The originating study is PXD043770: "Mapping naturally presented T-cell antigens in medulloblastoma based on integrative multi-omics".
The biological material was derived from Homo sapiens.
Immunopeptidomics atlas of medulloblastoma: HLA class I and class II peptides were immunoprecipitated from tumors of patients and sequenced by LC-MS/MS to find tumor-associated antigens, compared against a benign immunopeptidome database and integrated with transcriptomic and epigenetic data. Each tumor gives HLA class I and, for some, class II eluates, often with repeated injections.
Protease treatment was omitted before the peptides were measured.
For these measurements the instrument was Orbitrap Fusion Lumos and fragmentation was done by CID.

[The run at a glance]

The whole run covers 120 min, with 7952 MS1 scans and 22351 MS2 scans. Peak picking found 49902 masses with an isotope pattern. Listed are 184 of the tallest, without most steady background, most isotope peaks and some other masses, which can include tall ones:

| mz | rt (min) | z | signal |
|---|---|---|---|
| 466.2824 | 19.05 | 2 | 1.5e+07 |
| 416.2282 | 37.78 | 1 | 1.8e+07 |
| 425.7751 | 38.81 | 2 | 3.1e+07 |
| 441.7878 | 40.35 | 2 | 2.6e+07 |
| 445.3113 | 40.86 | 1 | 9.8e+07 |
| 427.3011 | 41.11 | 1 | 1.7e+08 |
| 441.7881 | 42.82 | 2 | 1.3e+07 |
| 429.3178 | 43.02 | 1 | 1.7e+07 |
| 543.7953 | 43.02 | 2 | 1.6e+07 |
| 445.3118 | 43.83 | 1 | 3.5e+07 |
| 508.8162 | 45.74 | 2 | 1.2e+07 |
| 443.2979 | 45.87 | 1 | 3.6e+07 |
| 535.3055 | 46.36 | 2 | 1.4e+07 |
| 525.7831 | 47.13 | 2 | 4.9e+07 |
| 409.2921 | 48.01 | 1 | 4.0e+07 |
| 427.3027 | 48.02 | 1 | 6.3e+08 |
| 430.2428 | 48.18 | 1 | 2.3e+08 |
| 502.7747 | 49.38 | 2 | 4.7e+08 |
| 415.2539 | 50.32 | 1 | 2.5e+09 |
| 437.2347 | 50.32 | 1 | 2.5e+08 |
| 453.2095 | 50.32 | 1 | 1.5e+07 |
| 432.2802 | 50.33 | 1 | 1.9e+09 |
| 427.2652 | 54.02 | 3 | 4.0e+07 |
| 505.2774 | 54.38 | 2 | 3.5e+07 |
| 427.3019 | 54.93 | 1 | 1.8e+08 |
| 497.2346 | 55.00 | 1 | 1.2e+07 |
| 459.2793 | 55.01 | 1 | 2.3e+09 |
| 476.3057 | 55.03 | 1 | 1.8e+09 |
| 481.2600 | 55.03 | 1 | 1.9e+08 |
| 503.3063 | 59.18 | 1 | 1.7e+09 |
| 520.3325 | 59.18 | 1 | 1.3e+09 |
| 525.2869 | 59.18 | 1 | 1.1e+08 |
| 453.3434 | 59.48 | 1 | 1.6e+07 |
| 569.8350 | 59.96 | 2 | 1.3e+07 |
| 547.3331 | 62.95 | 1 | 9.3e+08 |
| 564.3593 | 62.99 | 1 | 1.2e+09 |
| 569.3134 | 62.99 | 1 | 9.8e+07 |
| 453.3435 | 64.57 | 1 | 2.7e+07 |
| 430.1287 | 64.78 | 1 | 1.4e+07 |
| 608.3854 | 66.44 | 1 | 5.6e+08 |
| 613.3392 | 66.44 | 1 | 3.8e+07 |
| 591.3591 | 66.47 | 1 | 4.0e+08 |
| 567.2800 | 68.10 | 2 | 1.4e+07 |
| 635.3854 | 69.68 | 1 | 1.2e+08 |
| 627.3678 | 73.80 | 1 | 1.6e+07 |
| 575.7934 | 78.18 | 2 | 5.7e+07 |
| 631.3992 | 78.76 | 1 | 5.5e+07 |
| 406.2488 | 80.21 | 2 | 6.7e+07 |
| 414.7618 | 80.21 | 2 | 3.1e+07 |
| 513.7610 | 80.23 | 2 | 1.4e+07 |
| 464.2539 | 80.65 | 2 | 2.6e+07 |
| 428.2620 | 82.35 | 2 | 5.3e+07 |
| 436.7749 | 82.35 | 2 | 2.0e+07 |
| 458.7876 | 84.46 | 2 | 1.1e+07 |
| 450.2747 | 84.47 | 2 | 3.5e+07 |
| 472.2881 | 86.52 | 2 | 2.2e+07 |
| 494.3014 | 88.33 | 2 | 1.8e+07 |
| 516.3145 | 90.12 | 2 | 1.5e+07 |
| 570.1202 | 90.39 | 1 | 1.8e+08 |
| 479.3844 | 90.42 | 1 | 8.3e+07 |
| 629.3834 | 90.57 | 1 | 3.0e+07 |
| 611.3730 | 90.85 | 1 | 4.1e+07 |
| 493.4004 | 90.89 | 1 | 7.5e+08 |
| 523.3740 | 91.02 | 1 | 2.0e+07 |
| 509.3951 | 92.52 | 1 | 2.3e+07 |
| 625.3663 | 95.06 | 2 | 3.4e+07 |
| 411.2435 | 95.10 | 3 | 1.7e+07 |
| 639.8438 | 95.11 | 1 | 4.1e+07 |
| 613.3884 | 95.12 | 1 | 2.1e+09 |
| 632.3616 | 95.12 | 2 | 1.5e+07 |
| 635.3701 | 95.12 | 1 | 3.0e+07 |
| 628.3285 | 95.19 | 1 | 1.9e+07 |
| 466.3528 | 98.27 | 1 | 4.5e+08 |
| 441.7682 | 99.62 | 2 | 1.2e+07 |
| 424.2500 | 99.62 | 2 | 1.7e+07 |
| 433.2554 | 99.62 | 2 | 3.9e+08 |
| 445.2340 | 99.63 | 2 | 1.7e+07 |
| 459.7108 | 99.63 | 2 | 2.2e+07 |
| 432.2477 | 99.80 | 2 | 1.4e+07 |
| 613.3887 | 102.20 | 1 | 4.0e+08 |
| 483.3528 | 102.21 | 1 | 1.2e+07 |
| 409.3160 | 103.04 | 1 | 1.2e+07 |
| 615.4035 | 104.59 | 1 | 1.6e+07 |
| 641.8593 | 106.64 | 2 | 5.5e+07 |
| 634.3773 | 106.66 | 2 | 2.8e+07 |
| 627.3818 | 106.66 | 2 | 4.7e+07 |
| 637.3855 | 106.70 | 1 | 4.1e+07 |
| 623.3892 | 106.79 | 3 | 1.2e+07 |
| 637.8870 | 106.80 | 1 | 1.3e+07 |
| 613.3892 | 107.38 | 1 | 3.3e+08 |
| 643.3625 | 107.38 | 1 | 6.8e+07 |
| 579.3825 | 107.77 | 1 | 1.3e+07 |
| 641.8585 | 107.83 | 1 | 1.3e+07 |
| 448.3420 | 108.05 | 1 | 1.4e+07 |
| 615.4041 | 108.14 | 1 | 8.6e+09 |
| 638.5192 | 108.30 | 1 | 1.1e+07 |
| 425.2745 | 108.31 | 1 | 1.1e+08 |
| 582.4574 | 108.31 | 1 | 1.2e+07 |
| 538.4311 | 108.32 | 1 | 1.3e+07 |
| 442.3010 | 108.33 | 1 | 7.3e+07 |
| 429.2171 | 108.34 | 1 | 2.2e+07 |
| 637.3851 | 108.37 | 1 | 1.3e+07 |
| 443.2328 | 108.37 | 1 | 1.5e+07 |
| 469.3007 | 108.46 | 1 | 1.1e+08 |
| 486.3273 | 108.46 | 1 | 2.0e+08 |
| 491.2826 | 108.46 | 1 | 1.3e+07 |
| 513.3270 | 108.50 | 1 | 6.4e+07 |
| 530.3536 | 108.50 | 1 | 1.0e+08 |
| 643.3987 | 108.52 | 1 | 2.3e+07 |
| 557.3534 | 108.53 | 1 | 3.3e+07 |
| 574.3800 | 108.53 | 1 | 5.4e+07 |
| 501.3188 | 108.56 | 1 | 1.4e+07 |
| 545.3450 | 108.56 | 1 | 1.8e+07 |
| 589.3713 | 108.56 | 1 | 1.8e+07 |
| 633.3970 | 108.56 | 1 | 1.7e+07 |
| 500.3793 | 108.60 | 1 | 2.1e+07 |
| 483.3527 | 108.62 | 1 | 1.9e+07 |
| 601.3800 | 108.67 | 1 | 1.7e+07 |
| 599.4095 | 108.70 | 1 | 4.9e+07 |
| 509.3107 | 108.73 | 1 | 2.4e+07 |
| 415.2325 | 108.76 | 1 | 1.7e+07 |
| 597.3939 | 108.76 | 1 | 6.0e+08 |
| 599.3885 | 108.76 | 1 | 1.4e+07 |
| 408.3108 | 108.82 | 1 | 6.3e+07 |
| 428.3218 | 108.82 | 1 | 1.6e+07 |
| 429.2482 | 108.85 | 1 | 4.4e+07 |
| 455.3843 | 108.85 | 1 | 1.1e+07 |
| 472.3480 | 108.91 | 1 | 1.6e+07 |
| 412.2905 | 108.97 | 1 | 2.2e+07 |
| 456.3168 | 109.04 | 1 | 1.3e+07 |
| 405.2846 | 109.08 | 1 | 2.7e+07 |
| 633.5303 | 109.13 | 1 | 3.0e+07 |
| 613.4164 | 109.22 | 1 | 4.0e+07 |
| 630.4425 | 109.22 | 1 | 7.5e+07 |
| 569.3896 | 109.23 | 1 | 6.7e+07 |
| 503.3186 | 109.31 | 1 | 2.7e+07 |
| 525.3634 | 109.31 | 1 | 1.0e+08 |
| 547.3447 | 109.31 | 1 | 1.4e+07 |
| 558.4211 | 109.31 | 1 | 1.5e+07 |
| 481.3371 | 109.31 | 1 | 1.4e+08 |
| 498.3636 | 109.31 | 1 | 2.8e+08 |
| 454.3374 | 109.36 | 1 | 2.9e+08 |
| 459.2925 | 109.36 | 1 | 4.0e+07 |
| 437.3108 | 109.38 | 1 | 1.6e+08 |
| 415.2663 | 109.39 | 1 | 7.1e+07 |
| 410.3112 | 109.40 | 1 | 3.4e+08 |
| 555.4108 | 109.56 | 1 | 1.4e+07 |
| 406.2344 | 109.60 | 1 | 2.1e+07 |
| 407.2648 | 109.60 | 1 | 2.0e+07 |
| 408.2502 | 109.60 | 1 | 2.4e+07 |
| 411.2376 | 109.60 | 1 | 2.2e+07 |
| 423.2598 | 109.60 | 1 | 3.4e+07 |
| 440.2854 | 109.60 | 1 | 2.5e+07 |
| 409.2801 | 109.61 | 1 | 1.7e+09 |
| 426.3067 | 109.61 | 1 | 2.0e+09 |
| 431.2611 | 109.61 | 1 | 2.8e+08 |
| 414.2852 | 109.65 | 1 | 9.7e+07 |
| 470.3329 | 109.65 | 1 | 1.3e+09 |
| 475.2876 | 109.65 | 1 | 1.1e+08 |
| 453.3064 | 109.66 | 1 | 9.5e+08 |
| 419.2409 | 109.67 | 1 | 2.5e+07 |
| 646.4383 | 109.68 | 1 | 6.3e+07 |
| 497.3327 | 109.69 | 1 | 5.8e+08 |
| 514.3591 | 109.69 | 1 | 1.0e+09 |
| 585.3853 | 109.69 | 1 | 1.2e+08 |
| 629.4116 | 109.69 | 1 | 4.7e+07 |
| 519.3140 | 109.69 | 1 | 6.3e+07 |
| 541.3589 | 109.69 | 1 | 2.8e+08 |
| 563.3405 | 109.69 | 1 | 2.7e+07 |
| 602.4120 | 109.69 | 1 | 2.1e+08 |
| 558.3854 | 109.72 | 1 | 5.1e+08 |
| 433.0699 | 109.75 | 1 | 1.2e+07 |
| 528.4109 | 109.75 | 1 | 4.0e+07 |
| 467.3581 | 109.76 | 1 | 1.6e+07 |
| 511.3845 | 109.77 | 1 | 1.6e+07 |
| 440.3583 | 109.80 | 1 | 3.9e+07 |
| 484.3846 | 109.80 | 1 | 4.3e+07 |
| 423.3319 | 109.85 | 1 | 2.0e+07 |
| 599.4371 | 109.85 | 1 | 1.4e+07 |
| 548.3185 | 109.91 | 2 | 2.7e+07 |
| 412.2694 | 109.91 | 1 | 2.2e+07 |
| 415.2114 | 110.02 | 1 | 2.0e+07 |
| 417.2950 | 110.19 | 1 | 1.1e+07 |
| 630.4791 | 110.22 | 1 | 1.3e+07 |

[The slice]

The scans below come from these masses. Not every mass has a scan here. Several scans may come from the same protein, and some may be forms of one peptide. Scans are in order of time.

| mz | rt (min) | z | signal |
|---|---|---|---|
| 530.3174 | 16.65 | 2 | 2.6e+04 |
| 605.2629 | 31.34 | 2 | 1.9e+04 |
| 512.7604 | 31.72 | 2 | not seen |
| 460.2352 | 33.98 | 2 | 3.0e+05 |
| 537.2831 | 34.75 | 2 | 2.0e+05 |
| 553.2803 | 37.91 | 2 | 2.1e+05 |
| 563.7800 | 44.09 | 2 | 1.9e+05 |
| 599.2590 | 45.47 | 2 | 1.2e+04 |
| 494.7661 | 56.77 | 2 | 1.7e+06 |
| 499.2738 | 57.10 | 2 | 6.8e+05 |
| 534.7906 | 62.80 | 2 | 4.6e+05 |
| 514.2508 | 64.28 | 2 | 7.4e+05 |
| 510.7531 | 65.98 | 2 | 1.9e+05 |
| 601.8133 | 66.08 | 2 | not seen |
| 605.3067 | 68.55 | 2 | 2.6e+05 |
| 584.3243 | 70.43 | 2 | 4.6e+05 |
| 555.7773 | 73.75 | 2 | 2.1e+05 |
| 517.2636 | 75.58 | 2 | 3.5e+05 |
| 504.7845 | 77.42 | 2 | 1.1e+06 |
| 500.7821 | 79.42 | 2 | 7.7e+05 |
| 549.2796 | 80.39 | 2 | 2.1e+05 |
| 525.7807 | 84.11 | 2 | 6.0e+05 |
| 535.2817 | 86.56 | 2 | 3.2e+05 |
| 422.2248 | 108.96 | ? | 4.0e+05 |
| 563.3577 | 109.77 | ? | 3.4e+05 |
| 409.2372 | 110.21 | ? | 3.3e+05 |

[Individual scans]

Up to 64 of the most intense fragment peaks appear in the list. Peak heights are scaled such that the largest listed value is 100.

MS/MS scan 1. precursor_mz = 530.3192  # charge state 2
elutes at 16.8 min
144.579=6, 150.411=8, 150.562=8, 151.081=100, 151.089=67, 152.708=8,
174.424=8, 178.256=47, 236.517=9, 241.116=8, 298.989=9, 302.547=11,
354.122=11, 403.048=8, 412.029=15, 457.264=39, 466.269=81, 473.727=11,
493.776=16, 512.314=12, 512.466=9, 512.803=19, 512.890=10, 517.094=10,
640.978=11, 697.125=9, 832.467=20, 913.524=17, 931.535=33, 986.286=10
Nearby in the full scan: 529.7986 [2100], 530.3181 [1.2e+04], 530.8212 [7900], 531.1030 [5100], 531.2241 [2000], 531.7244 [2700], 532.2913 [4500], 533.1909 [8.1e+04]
Possible sequences:
1. KVHTKKTAF (very likely, 90%)
Protein: Zinc finger protein 217 (ZNF217, O75362)
Annotation: 457.26 [y8-H2O++], 466.27 [b4], 832.47 [y7], 913.52 [y8-H2O], 931.54 [y8]

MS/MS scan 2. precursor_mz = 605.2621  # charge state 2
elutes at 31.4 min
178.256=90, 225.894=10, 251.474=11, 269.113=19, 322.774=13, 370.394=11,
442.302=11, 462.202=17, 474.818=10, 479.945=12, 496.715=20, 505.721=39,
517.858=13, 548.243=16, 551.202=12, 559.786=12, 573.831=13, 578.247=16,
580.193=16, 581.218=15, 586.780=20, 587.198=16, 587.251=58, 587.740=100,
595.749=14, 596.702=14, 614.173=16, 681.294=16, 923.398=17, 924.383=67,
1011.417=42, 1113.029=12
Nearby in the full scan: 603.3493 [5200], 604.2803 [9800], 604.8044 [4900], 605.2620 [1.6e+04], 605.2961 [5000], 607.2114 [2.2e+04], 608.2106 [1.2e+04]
Possible sequences: unidentified

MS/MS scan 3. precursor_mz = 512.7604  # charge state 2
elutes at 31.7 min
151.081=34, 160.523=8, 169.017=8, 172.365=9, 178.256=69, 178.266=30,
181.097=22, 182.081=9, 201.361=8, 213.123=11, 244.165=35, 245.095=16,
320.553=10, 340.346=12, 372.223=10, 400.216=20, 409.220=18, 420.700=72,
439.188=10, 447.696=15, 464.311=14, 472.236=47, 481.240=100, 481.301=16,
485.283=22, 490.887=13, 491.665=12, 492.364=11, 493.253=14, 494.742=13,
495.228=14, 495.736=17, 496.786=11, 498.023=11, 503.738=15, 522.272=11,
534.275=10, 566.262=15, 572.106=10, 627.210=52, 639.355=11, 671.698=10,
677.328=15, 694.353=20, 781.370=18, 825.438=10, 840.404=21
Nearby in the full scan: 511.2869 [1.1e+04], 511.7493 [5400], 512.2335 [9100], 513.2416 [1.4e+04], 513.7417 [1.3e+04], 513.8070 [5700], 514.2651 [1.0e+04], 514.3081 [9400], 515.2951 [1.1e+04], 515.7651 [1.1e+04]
Possible sequences:
1. ALYM[+15.9949]ASQPK (near certain, 99%)
Protein: Cytochrome c oxidase subunit 7A2-like, mitochondrial (COX7A2L, O14548)
Annotation: 244.17 [y2], 372.22 [y3], 420.70 [y7++], 495.23 [b4], 566.26 [b5], 677.33 [y6], 840.40 [y7]

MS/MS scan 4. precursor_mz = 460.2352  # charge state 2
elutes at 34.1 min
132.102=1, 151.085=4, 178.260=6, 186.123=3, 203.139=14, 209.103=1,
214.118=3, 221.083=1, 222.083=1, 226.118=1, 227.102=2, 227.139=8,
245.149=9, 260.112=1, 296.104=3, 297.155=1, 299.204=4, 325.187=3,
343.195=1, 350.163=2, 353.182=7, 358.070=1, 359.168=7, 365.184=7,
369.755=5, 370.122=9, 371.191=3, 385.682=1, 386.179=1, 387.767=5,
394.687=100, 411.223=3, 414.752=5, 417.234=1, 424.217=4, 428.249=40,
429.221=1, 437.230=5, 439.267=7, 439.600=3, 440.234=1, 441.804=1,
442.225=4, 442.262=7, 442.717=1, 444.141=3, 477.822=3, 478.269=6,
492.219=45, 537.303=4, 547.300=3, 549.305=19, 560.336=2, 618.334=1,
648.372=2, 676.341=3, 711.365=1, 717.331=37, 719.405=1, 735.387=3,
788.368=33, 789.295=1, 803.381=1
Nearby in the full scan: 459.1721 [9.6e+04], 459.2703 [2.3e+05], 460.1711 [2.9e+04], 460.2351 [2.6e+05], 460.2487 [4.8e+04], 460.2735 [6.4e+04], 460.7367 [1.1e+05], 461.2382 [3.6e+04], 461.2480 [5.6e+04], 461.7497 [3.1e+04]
Possible sequences:
1. HAGPEPQAL (near certain, 99%)
Protein: RING finger protein unkempt homolog (UNK, Q9C0B0)
Annotation: 132.10 [y1], 203.14 [y2], 209.10 [b2], 226.12 [internal PQ], 227.10 [internal PE], 297.16 [internal PQA], 350.16 [b7-H2O++], 359.17 [b7++], 385.68 [b8-H2O++], 394.69 [b8++], 411.22 [y4-NH3], 428.25 [y4], 492.22 [b5], 711.37 [y7], 717.33 [b7], 788.37 [b8]

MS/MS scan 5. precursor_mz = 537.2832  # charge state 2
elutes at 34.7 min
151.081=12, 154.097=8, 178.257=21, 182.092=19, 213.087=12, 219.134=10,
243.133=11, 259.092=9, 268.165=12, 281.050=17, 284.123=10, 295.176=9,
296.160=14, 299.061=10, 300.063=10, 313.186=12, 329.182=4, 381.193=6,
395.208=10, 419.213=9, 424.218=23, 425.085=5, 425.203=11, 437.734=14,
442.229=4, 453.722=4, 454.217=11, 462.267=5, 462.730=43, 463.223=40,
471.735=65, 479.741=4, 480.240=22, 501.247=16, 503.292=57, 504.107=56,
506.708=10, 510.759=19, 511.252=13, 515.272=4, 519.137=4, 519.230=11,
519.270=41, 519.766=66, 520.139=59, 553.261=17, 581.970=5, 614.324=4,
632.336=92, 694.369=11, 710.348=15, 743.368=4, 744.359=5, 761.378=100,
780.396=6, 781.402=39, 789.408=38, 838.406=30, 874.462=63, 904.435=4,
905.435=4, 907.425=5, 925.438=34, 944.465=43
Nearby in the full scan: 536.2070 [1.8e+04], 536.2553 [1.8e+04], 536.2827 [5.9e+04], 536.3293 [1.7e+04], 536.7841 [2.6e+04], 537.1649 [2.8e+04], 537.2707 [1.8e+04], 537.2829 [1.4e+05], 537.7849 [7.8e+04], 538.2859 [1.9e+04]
Possible sequences:
1. QAIEERQSL (near certain, 99%)
Protein: Macrophage-expressed gene 1 protein (MPEG1, Q2M385)
Annotation: 182.09 [b2-H2O], 219.13 [y2], 243.13 [internal IE], 259.09 [internal EE], 295.18 [b3-H2O], 296.16 [b3-NH3], 313.19 [b3], 329.18 [y3-H2O], 381.19 [y6++], 419.21 [b7-H2O++], 424.22 [b4-H2O], 425.20 [b4-NH3], 437.73 [y7++], 442.23 [b4], 462.73 [b8-H2O++], 463.22 [b8-NH3++], 471.74 [b8++], 503.29 [y4], 553.26 [b5-H2O], 614.32 [y5-H2O], 632.34 [y5], 710.35 [b6-NH3], 743.37 [y6-H2O], 761.38 [y6], 838.41 [b7-NH3], 874.46 [y7], 925.44 [b8-NH3]
Likely co-fragmented peptide: APDPTESRSL (2+), giving 284.12 [b3], 462.27 [y4], 789.41 [y7], 904.44 [y8]

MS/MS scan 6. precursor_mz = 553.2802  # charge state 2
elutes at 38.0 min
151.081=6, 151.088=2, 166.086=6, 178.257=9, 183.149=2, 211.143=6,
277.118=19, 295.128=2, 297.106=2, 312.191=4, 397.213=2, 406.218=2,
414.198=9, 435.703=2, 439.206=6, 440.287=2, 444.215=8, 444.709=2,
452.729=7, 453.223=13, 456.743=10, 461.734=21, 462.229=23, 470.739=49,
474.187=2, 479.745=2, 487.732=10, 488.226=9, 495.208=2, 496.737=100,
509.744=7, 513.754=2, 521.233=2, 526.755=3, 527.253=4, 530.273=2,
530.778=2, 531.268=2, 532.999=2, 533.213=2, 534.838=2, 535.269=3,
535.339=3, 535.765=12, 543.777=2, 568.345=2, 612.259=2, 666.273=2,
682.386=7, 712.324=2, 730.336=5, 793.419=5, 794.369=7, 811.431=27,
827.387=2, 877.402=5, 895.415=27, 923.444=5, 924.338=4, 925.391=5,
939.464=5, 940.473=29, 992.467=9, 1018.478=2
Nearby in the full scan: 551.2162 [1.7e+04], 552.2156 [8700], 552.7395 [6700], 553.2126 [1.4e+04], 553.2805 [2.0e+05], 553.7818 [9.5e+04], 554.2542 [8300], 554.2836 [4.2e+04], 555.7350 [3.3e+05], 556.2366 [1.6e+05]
Possible sequences:
1. LPTKQNEEF (near certain, 99%)
Protein: Protein RER1 (RER1, O15258)
Annotation: 166.09 [y1], 183.15 [a2], 211.14 [b2], 277.12 [y2-H2O], 295.13 [y2], 312.19 [b3], 397.21 [b7-H2O++], 406.22 [b7++], 439.21 [y7-H2O++], 440.29 [b4], 461.73 [b8-H2O++], 462.23 [b8-NH3++], 470.74 [b8++], 487.73 [y8-H2O++], 488.23 [y8-NH3++], 496.74 [y8++], 568.35 [b5], 666.27 [y5], 682.39 [b6], 793.42 [b7-H2O], 794.37 [y6], 811.43 [b7], 877.40 [y7-H2O], 895.42 [y7], 923.44 [b8-NH3], 940.47 [b8], 992.47 [y8]

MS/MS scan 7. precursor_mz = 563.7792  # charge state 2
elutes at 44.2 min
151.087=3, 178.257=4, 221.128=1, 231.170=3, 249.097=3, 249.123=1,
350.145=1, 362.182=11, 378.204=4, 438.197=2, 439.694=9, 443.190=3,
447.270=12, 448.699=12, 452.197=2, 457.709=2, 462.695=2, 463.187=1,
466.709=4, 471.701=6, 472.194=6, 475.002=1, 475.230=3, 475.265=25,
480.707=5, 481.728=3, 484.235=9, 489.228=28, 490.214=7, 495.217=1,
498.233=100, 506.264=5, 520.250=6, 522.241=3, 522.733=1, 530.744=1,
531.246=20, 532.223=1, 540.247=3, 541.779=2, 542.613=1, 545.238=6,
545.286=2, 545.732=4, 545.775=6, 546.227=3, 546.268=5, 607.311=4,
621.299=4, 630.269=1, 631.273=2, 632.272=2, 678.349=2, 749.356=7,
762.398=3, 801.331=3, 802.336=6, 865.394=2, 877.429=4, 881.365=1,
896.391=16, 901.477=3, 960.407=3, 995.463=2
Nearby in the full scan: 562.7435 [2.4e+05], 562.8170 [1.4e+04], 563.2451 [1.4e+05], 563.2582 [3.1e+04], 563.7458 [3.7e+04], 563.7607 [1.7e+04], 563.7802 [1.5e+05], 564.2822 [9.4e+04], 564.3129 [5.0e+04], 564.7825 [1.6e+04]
Possible sequences:
1. HPDVATQM[+15.9949]VL (near certain, 99%)
Protein: Protein transport protein Sec31A (SEC31A, O94979)
Annotation: 231.17 [y2], 350.15 [b3], 378.20 [y3], 439.69 [b8-H2O++], 448.70 [b8++], 484.24 [internal PDVAT], 498.23 [b9++], 506.26 [y4], 520.25 [b5], 607.31 [y5], 621.30 [b6], 678.35 [y6], 749.36 [b7], 896.39 [b8], 995.46 [b9]

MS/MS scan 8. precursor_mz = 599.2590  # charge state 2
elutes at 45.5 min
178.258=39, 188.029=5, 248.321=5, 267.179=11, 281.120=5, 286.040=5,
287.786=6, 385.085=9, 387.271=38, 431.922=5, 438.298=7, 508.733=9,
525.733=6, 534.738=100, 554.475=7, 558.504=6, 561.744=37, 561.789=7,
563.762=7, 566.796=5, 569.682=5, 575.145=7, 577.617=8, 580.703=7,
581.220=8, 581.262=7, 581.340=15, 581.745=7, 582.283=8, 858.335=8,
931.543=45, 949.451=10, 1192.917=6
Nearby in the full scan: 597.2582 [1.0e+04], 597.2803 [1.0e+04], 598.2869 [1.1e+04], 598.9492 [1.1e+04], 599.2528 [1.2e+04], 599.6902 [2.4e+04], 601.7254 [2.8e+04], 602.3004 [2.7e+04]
Possible sequences: unidentified

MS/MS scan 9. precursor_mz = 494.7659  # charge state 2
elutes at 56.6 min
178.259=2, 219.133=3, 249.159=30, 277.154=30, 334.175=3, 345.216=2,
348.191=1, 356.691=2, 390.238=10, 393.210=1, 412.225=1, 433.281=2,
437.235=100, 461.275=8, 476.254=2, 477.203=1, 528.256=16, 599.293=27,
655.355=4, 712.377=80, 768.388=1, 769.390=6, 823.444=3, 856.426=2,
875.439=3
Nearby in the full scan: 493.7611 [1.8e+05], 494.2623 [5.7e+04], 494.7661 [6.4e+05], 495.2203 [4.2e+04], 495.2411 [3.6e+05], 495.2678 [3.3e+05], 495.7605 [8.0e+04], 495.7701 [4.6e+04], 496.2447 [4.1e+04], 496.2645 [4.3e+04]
Possible sequences:
1. IYIAGHPAF (near certain, 99%)
Protein: Heterogeneous nuclear ribonucleoprotein L (HNRNPL, P14866)
Annotation: 249.16 [a2], 277.15 [b2], 334.18 [y3], 348.19 [internal YIA], 356.69 [y7++], 390.24 [b3], 412.23 [b8++], 433.28 [a4], 461.28 [b4], 528.26 [y5], 599.29 [y6], 655.36 [b6], 712.38 [y7], 823.44 [b8], 875.44 [y8]

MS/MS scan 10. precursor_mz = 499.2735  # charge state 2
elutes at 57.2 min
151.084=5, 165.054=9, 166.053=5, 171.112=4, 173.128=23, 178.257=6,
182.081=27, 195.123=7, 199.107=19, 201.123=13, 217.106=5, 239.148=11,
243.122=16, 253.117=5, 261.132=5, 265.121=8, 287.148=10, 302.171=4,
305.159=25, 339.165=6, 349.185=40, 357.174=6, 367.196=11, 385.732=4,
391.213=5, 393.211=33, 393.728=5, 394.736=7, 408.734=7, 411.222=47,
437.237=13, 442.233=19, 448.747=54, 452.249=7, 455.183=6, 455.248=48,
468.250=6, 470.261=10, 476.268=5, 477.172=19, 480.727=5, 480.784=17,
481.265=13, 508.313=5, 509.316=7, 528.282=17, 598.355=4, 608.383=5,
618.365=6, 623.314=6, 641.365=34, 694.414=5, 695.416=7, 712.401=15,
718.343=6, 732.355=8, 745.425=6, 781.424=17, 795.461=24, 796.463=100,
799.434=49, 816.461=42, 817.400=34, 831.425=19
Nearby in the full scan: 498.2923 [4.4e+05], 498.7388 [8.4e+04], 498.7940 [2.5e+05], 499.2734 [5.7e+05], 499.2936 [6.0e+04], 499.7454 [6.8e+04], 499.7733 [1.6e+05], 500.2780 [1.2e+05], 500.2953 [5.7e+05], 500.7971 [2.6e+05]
Possible sequences:
1. TPSALKFAY (near certain, 99%)
Protein: Collagen alpha-2(VI) chain (COL6A2, P12110)
Annotation: 171.11 [a2], 182.08 [y1], 199.11 [b2], 253.12 [y2], 339.17 [b4-H2O], 357.17 [b4], 391.21 [y7-H2O++], 408.73 [b8++], 448.75 [y8++], 452.25 [b5-H2O], 470.26 [b5], 528.28 [y4], 598.36 [b6], 641.37 [y5], 712.40 [y6], 745.43 [b7], 781.42 [y7-H2O], 799.43 [y7], 816.46 [b8]
Likely co-fragmented peptide: SITSVFITK (2+), giving 201.12 [b2], 302.17 [b3], 508.31 [y4], 694.41 [y6], 795.46 [y7]

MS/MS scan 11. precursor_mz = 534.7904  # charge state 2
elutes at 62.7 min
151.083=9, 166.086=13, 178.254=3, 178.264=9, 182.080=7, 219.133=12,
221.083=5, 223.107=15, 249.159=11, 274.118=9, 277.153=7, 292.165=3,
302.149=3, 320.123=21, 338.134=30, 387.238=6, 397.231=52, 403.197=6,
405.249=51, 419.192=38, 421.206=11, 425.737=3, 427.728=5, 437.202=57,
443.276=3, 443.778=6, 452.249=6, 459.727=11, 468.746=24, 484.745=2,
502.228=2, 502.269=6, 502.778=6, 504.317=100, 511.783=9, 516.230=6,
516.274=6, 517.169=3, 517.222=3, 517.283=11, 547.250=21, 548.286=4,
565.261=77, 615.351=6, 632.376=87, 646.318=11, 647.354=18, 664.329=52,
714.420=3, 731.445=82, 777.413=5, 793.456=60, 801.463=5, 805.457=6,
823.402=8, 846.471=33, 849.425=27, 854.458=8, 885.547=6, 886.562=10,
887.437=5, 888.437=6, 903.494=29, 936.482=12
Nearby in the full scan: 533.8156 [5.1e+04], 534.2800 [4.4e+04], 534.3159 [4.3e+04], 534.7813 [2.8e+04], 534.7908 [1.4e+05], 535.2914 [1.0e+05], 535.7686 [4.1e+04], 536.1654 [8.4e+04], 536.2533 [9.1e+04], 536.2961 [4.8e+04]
Possible sequences:
1. YIKVGSASPF (likely, 65%)
2. YKLSLNPSF (long shot, 30%)
Another sequence also explains some of the peaks.
Protein: Alpha-sarcoglycan (SGCA, Q16586), if the peptide is right
Annotation (best match): 166.09 [y1], 249.16 [a2], 277.15 [b2], 387.24 [b3-H2O], 403.20 [y4-H2O], 405.25 [b3], 421.21 [y4], 452.25 [b9++], 504.32 [b4], 547.25 [y6-H2O], 565.26 [y6], 646.32 [y7-H2O], 664.33 [y7], 903.49 [b9]

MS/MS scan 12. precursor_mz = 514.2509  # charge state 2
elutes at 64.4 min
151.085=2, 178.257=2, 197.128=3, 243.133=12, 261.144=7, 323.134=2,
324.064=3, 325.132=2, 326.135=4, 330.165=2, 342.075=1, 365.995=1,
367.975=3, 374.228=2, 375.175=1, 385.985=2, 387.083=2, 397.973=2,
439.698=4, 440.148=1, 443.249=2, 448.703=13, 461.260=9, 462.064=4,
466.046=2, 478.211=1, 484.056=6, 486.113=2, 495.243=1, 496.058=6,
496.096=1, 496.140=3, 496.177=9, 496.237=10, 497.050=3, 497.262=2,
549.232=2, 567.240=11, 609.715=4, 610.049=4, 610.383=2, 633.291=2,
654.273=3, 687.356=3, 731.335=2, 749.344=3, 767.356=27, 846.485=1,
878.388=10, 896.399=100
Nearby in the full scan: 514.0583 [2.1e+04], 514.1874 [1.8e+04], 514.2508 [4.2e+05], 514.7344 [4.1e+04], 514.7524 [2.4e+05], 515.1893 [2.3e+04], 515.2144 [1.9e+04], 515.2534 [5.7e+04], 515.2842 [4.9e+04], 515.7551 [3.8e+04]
Possible sequences:
1. EPNPESLEL (near certain, 99%)
Protein: Hypoxia-inducible factor 1-alpha (HIF1A, Q16665)
Annotation: 243.13 [y2-H2O], 261.14 [y2], 323.13 [b3-H2O], 330.17 [internal ESL], 374.23 [y3], 443.25 [y4-H2O], 461.26 [y4], 549.23 [b5-H2O], 567.24 [b5], 654.27 [b6], 687.36 [y6], 749.34 [b7-H2O], 767.36 [b7], 878.39 [b8-H2O], 896.40 [b8]

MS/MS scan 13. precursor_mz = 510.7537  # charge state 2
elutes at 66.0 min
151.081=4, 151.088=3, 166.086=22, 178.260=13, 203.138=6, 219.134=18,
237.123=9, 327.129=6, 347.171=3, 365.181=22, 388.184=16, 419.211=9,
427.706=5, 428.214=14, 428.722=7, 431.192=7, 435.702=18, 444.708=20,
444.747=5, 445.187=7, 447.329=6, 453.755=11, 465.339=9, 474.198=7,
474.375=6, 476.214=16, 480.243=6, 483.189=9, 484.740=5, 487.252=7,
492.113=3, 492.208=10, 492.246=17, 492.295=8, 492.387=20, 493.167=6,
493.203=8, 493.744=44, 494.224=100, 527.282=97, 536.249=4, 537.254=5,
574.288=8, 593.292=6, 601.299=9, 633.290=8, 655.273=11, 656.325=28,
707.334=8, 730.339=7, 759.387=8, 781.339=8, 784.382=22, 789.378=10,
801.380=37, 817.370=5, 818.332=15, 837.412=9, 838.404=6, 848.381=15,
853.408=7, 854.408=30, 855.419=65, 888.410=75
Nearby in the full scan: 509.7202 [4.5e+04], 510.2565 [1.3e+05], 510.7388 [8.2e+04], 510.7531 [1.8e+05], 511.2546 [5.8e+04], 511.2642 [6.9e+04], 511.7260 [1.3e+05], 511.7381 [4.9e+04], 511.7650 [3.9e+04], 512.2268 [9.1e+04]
Possible sequences:
1. EAINVEQAF (near certain, 99%)
Protein: Ras-related protein Rab-7a (RAB7A, P51149)
Annotation: 166.09 [y1], 237.12 [y2], 347.17 [y3-H2O], 365.18 [y3], 428.21 [b4], 476.21 [y4-H2O], 494.22 [y4], 527.28 [b5], 593.29 [y5], 656.33 [b6], 707.33 [y6], 784.38 [b7], 837.41 [b8-H2O], 855.42 [b8]

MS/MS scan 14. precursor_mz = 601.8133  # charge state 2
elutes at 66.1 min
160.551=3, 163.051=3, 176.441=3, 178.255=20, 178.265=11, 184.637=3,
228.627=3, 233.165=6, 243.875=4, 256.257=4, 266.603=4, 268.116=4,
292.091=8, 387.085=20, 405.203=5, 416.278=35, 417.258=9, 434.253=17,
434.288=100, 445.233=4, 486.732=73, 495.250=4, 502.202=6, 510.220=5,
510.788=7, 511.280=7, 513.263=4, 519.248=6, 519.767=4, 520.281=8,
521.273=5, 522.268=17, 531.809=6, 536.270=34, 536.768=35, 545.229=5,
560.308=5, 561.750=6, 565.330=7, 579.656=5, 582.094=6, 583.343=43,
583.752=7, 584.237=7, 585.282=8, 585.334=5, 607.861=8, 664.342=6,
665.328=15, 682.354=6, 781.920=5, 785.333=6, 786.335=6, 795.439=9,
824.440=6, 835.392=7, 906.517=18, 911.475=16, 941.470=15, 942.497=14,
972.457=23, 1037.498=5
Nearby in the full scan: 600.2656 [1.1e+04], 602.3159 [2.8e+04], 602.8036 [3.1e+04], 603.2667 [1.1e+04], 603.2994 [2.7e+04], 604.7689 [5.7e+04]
Possible sequences:
1. YPFIQGEHVL (near certain, 99%)
Protein: Junctional cadherin 5-associated protein (JCAD, Q9P266)
Annotation: 486.73 [b8++], 511.28 [y9-H2O++], 520.28 [y9++], 521.27 [b4], 536.27 [b9++], 536.77 [b9++ isotope], 664.34 [y6-H2O], 665.33 [y6-NH3], 682.35 [y6], 795.44 [y7], 835.39 [b7], 942.50 [y8], 972.46 [b8]

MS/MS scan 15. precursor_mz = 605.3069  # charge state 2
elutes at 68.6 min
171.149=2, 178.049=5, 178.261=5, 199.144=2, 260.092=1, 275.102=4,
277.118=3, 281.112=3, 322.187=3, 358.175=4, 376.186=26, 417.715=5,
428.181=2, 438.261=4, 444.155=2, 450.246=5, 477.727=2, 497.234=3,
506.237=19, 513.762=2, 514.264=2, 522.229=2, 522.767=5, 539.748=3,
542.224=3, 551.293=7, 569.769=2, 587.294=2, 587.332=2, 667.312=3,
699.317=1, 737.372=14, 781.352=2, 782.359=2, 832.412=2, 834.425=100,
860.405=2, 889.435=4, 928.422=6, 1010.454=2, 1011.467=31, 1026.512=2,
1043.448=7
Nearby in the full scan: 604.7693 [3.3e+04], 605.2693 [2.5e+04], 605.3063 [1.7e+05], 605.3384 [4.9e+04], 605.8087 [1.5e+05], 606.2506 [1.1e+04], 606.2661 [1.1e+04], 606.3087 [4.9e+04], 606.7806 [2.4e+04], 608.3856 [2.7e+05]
Possible sequences: unknown
Some peaks fit a peptide that may have been co-isolated: KYM[+15.9949]DINFDF (2+), giving 281.11 [y2], 428.18 [y3], 542.22 [y4], 667.31 [b5], 781.35 [b6], 928.42 [b7], 1043.45 [b8]

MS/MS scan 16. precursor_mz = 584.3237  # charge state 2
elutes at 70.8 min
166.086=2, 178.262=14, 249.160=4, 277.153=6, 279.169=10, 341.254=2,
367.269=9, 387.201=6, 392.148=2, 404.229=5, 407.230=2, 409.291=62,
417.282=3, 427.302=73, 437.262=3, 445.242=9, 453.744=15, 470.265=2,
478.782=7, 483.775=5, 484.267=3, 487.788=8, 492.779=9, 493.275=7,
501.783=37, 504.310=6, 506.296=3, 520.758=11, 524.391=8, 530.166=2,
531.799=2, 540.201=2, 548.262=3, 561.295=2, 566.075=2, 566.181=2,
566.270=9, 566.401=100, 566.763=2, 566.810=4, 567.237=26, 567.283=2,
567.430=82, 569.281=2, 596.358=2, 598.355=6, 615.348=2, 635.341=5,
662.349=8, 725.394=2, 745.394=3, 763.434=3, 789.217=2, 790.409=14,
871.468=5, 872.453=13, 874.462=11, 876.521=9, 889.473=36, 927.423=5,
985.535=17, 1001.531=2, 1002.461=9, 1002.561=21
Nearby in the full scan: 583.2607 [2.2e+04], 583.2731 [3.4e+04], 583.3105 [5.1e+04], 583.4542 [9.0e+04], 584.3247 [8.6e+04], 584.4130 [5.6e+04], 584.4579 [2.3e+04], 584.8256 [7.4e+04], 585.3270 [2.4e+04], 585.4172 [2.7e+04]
Possible sequences:
1. QYLKVEQLF (very likely, 95%)
Protein: Activated CDC42 kinase 1 (TNK2, Q07912)
Annotation: 166.09 [y1], 279.17 [y2], 341.25 [internal LKV], 387.20 [b3-H2O], 407.23 [y3], 445.24 [b7++], 492.78 [b8-H2O++], 493.28 [b8-NH3++], 501.78 [b8++], 615.35 [b5-NH3], 635.34 [y5], 763.43 [y6], 871.47 [b7-H2O], 872.45 [b7-NH3], 876.52 [y7], 889.47 [b7], 985.54 [b8-NH3], 1002.56 [b8]

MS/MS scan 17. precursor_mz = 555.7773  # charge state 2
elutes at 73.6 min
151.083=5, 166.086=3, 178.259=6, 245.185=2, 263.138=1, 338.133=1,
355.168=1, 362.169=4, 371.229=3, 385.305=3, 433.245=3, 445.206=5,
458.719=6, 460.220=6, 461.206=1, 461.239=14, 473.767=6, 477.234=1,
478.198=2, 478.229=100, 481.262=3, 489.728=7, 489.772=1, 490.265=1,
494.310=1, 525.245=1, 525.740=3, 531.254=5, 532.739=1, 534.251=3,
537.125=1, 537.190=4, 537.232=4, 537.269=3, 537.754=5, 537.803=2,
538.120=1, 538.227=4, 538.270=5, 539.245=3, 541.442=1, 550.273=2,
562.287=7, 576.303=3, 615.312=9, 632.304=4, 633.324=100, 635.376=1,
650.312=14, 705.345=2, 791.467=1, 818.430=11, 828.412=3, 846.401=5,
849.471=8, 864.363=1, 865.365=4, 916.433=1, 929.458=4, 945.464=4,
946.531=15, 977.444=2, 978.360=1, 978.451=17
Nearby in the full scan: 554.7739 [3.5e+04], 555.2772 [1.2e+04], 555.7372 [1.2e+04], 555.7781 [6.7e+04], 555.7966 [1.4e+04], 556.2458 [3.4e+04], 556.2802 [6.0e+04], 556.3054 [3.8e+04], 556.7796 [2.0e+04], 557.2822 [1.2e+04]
Possible sequences:
1. VFDVTAPNTF (near certain, 99%)
Protein: Ras-related protein Rab-7a (RAB7A, P51149)
Annotation: 166.09 [y1], 362.17 [b3], 433.25 [a4], 460.22 [y4-H2O], 461.21 [y4-NH3], 461.24 [b4], 478.23 [y4], 531.25 [y5-H2O], 562.29 [b5], 615.31 [b6-H2O], 632.30 [y6-H2O], 633.32 [b6], 650.31 [y6], 846.40 [y8-H2O], 945.46 [b9]
Likely co-fragmented peptide: VYDVVELKF (2+), giving 263.14 [b2], 477.23 [b4], 576.30 [b5], 635.38 [y5], 705.35 [b6], 818.43 [b7], 849.47 [y7]

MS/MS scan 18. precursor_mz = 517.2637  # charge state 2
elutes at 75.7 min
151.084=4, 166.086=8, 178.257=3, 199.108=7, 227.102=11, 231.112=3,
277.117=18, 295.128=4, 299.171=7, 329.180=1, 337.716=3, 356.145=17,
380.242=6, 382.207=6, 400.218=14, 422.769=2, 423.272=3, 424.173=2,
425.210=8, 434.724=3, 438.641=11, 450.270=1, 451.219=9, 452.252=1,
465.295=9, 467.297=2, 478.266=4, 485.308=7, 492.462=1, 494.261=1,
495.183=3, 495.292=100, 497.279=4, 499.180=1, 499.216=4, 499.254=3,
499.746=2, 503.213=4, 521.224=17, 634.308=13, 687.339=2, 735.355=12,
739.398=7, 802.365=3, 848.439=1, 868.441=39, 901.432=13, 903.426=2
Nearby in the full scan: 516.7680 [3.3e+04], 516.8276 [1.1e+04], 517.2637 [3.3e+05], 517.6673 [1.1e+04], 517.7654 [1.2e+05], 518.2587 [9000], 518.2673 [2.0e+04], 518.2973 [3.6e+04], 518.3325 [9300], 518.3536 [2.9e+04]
Possible sequences:
1. NAITLPEEF (near certain, 99%)
Protein: Double-strand-break repair protein rad21-like protein 1 (RAD21L1, Q9H4I0) (or a close relative)
Annotation: 166.09 [y1], 199.11 [internal PE-CO], 227.10 [internal PE], 277.12 [y2-H2O], 295.13 [y2], 299.17 [b3], 356.15 [internal PEE], 382.21 [b4-H2O], 400.22 [b4], 424.17 [y3], 495.29 [b5-H2O], 503.21 [y4-H2O], 521.22 [y4], 634.31 [y5], 735.36 [y6], 739.40 [b7], 848.44 [y7], 868.44 [b8]

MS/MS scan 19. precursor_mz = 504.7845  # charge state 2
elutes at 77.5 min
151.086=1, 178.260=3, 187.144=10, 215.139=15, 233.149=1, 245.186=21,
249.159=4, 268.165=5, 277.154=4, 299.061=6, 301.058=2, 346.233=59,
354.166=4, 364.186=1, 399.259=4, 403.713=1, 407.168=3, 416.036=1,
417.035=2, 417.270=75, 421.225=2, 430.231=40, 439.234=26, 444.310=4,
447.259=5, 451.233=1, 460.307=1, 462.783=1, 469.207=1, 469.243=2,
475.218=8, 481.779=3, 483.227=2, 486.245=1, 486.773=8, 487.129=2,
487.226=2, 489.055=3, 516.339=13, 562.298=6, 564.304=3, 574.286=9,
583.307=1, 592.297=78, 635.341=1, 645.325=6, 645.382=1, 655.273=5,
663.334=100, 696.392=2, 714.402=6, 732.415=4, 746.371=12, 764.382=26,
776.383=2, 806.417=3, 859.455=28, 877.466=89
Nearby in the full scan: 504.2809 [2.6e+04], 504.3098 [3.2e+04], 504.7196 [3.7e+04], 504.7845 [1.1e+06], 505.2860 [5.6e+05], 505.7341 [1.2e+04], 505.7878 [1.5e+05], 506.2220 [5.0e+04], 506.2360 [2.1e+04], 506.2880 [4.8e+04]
Possible sequences:
1. IYSEVATLI (near certain, 99%)
Protein: Pericentriolar material 1 protein (PCM1, Q15154)
Annotation: 187.14 [internal TL-CO], 215.14 [internal TL], 245.19 [y2], 249.16 [a2], 277.15 [b2], 346.23 [y3], 364.19 [b3], 399.26 [y4-H2O], 417.27 [y4], 475.22 [b4-H2O], 516.34 [y5], 564.30 [a5], 574.29 [b5-H2O], 592.30 [b5], 635.34 [a6], 645.33 [b6-H2O], 645.38 [y6], 663.33 [b6], 714.40 [y7-H2O], 732.42 [y7], 746.37 [b7-H2O], 764.38 [b7], 859.46 [b8-H2O], 877.47 [b8]

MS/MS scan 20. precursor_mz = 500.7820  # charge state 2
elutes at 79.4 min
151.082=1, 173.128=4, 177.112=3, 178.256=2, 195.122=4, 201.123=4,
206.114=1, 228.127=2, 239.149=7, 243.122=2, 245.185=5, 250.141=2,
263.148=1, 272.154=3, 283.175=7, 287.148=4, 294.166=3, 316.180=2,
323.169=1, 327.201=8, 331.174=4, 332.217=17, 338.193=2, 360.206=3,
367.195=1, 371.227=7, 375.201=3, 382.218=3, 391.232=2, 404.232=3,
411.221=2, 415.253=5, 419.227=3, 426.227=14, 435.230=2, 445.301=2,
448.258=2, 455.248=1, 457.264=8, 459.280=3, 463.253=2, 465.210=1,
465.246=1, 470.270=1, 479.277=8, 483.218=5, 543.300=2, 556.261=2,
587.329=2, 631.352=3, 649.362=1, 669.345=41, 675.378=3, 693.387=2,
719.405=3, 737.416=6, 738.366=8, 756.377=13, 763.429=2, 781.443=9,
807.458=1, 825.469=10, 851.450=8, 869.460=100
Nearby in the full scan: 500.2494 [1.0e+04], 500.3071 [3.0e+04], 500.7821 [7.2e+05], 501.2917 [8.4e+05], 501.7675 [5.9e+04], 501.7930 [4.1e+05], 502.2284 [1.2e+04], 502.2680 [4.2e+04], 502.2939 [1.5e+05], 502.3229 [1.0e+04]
Possible sequences:
1. LPTEDISLL (near certain, 98%)
Protein: Excitatory amino acid transporter 2 (SLC1A2, P43004)
Annotation: 173.13 [internal IS-CO], 201.12 [internal IS], 245.19 [y2], 332.22 [y3], 445.30 [y4], 556.26 [b5], 669.35 [b6], 738.37 [b7-H2O], 756.38 [b7], 851.45 [b8-H2O], 869.46 [b8]

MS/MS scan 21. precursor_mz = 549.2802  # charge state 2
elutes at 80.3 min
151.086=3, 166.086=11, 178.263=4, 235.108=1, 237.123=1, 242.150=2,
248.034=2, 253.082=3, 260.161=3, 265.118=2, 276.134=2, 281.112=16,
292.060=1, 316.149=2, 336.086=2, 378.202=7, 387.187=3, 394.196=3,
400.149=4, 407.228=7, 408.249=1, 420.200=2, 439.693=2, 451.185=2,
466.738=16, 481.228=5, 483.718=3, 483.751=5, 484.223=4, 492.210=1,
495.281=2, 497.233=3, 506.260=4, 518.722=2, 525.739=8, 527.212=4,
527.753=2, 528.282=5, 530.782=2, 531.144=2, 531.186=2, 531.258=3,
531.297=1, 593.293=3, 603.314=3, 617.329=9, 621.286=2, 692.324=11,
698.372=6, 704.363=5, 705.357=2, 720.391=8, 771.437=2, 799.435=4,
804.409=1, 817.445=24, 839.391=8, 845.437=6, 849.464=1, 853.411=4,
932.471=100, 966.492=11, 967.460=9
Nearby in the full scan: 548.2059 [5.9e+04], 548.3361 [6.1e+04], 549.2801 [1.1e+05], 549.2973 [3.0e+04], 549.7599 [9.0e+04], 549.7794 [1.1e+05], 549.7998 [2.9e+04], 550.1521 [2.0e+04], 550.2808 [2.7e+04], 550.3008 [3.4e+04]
Possible sequences:
1. KEPVYSLDF (likely, 70%)
2. YPATIASIDF (long shot, 15%)
Another sequence also explains some of the peaks.
Annotation (best match): 166.09 [y1], 281.11 [y2], 316.15 [internal SLD], 394.20 [y3], 466.74 [b8++], 481.23 [y4], 617.33 [b5], 704.36 [b6], 799.44 [b7-H2O], 817.45 [b7], 932.47 [b8]
Likely co-fragmented peptide: TYLPQSYLI (2+), giving 265.12 [b2], 378.20 [b3], 408.25 [y3], 495.28 [y4], 603.31 [b5], 720.39 [y6], 853.41 [b7], 966.49 [b8]

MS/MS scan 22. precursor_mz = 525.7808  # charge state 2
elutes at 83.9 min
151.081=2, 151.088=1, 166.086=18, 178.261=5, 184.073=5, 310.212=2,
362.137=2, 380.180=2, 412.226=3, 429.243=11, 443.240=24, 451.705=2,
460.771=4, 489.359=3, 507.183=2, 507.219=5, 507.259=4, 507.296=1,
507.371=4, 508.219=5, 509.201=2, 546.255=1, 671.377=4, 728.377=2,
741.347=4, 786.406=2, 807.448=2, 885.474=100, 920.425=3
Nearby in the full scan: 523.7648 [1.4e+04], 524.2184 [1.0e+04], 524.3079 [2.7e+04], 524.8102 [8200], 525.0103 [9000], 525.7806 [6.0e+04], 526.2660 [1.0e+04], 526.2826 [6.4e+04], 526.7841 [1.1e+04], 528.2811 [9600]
Possible sequences:
1. IPVTIM[+15.9949]DVF (near certain, 99%)
Protein: Maspardin (SPG21, Q9NZD8)
Annotation: 166.09 [y1], 310.21 [b3], 362.14 [internal M[+15.9949]DV], 380.18 [y3], 509.20 [y4-H2O], 671.38 [b6], 741.35 [y6], 786.41 [b7], 885.47 [b8]

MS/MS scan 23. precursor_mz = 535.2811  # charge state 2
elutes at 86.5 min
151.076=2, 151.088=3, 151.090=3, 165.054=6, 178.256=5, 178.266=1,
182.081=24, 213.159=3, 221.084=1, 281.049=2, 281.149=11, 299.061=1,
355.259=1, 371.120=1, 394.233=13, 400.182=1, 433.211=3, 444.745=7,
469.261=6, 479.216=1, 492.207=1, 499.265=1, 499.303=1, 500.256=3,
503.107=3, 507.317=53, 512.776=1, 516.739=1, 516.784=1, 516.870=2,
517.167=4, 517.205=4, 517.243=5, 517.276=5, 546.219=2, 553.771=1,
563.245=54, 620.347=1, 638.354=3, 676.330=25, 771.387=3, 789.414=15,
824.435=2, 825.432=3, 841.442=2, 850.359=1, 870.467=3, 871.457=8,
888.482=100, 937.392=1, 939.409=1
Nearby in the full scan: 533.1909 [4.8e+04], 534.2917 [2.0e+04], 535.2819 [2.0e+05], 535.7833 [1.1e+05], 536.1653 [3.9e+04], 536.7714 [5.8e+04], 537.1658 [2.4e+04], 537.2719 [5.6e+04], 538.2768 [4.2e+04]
Possible sequences:
1. DINGYILVY (near certain, 99%)
Protein: GTP-binding protein Rheb (RHEB, Q15382)
Annotation: 182.08 [y1], 213.16 [internal LV], 281.15 [y2], 394.23 [y3], 400.18 [b4], 507.32 [y4], 546.22 [b5-NH3], 563.25 [b5], 676.33 [b6], 789.41 [b7], 841.44 [y7], 870.47 [b8-H2O], 871.46 [b8-NH3], 888.48 [b8]

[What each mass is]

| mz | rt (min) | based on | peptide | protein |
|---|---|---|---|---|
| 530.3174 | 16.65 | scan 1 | KVHTKKTAF | ZNF217 |
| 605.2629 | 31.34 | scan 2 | no label | - |
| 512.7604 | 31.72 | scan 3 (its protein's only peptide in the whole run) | ALYM[+15.9949]ASQPK | COX7A2L (rests on one peptide) |
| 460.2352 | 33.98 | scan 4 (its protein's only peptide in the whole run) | HAGPEPQAL | UNK (rests on one peptide) |
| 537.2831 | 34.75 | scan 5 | QAIEERQSL | MPEG1 |
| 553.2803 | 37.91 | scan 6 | LPTKQNEEF | RER1 |
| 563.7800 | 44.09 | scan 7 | HPDVATQM[+15.9949]VL | SEC31A |
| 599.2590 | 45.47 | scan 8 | no label | - |
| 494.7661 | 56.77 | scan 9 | IYIAGHPAF | HNRNPL |
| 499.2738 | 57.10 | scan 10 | TPSALKFAY | COL6A2 |
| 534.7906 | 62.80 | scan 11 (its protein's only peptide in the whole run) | YIKVGSASPF (uncertain) | SGCA, if the peptide is right (rests on one peptide) |
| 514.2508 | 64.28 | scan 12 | EPNPESLEL | HIF1A |
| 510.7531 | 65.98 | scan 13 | EAINVEQAF | RAB7A |
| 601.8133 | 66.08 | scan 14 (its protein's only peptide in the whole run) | YPFIQGEHVL | JCAD (rests on one peptide) |
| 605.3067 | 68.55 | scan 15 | no label | - |
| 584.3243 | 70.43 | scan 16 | QYLKVEQLF | TNK2 |
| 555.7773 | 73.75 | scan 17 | VFDVTAPNTF | RAB7A |
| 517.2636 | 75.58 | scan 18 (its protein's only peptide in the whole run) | NAITLPEEF | RAD21L1 (or a close relative) (rests on one peptide) |
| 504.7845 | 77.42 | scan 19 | IYSEVATLI | PCM1 |
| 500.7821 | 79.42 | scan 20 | LPTEDISLL | SLC1A2 |
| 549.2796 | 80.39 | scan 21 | KEPVYSLDF (uncertain) | - |
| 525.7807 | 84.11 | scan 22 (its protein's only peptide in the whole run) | IPVTIM[+15.9949]DVF | SPG21 (rests on one peptide) |
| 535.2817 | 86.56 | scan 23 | DINGYILVY | RHEB |
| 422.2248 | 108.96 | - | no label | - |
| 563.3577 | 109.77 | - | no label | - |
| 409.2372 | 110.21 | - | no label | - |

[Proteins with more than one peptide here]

- Scans 13 and 17: 2 peptides of Ras-related protein Rab-7a (RAB7A, P51149). These scans cover residues 87-96 and 158-166 of its 207 residues.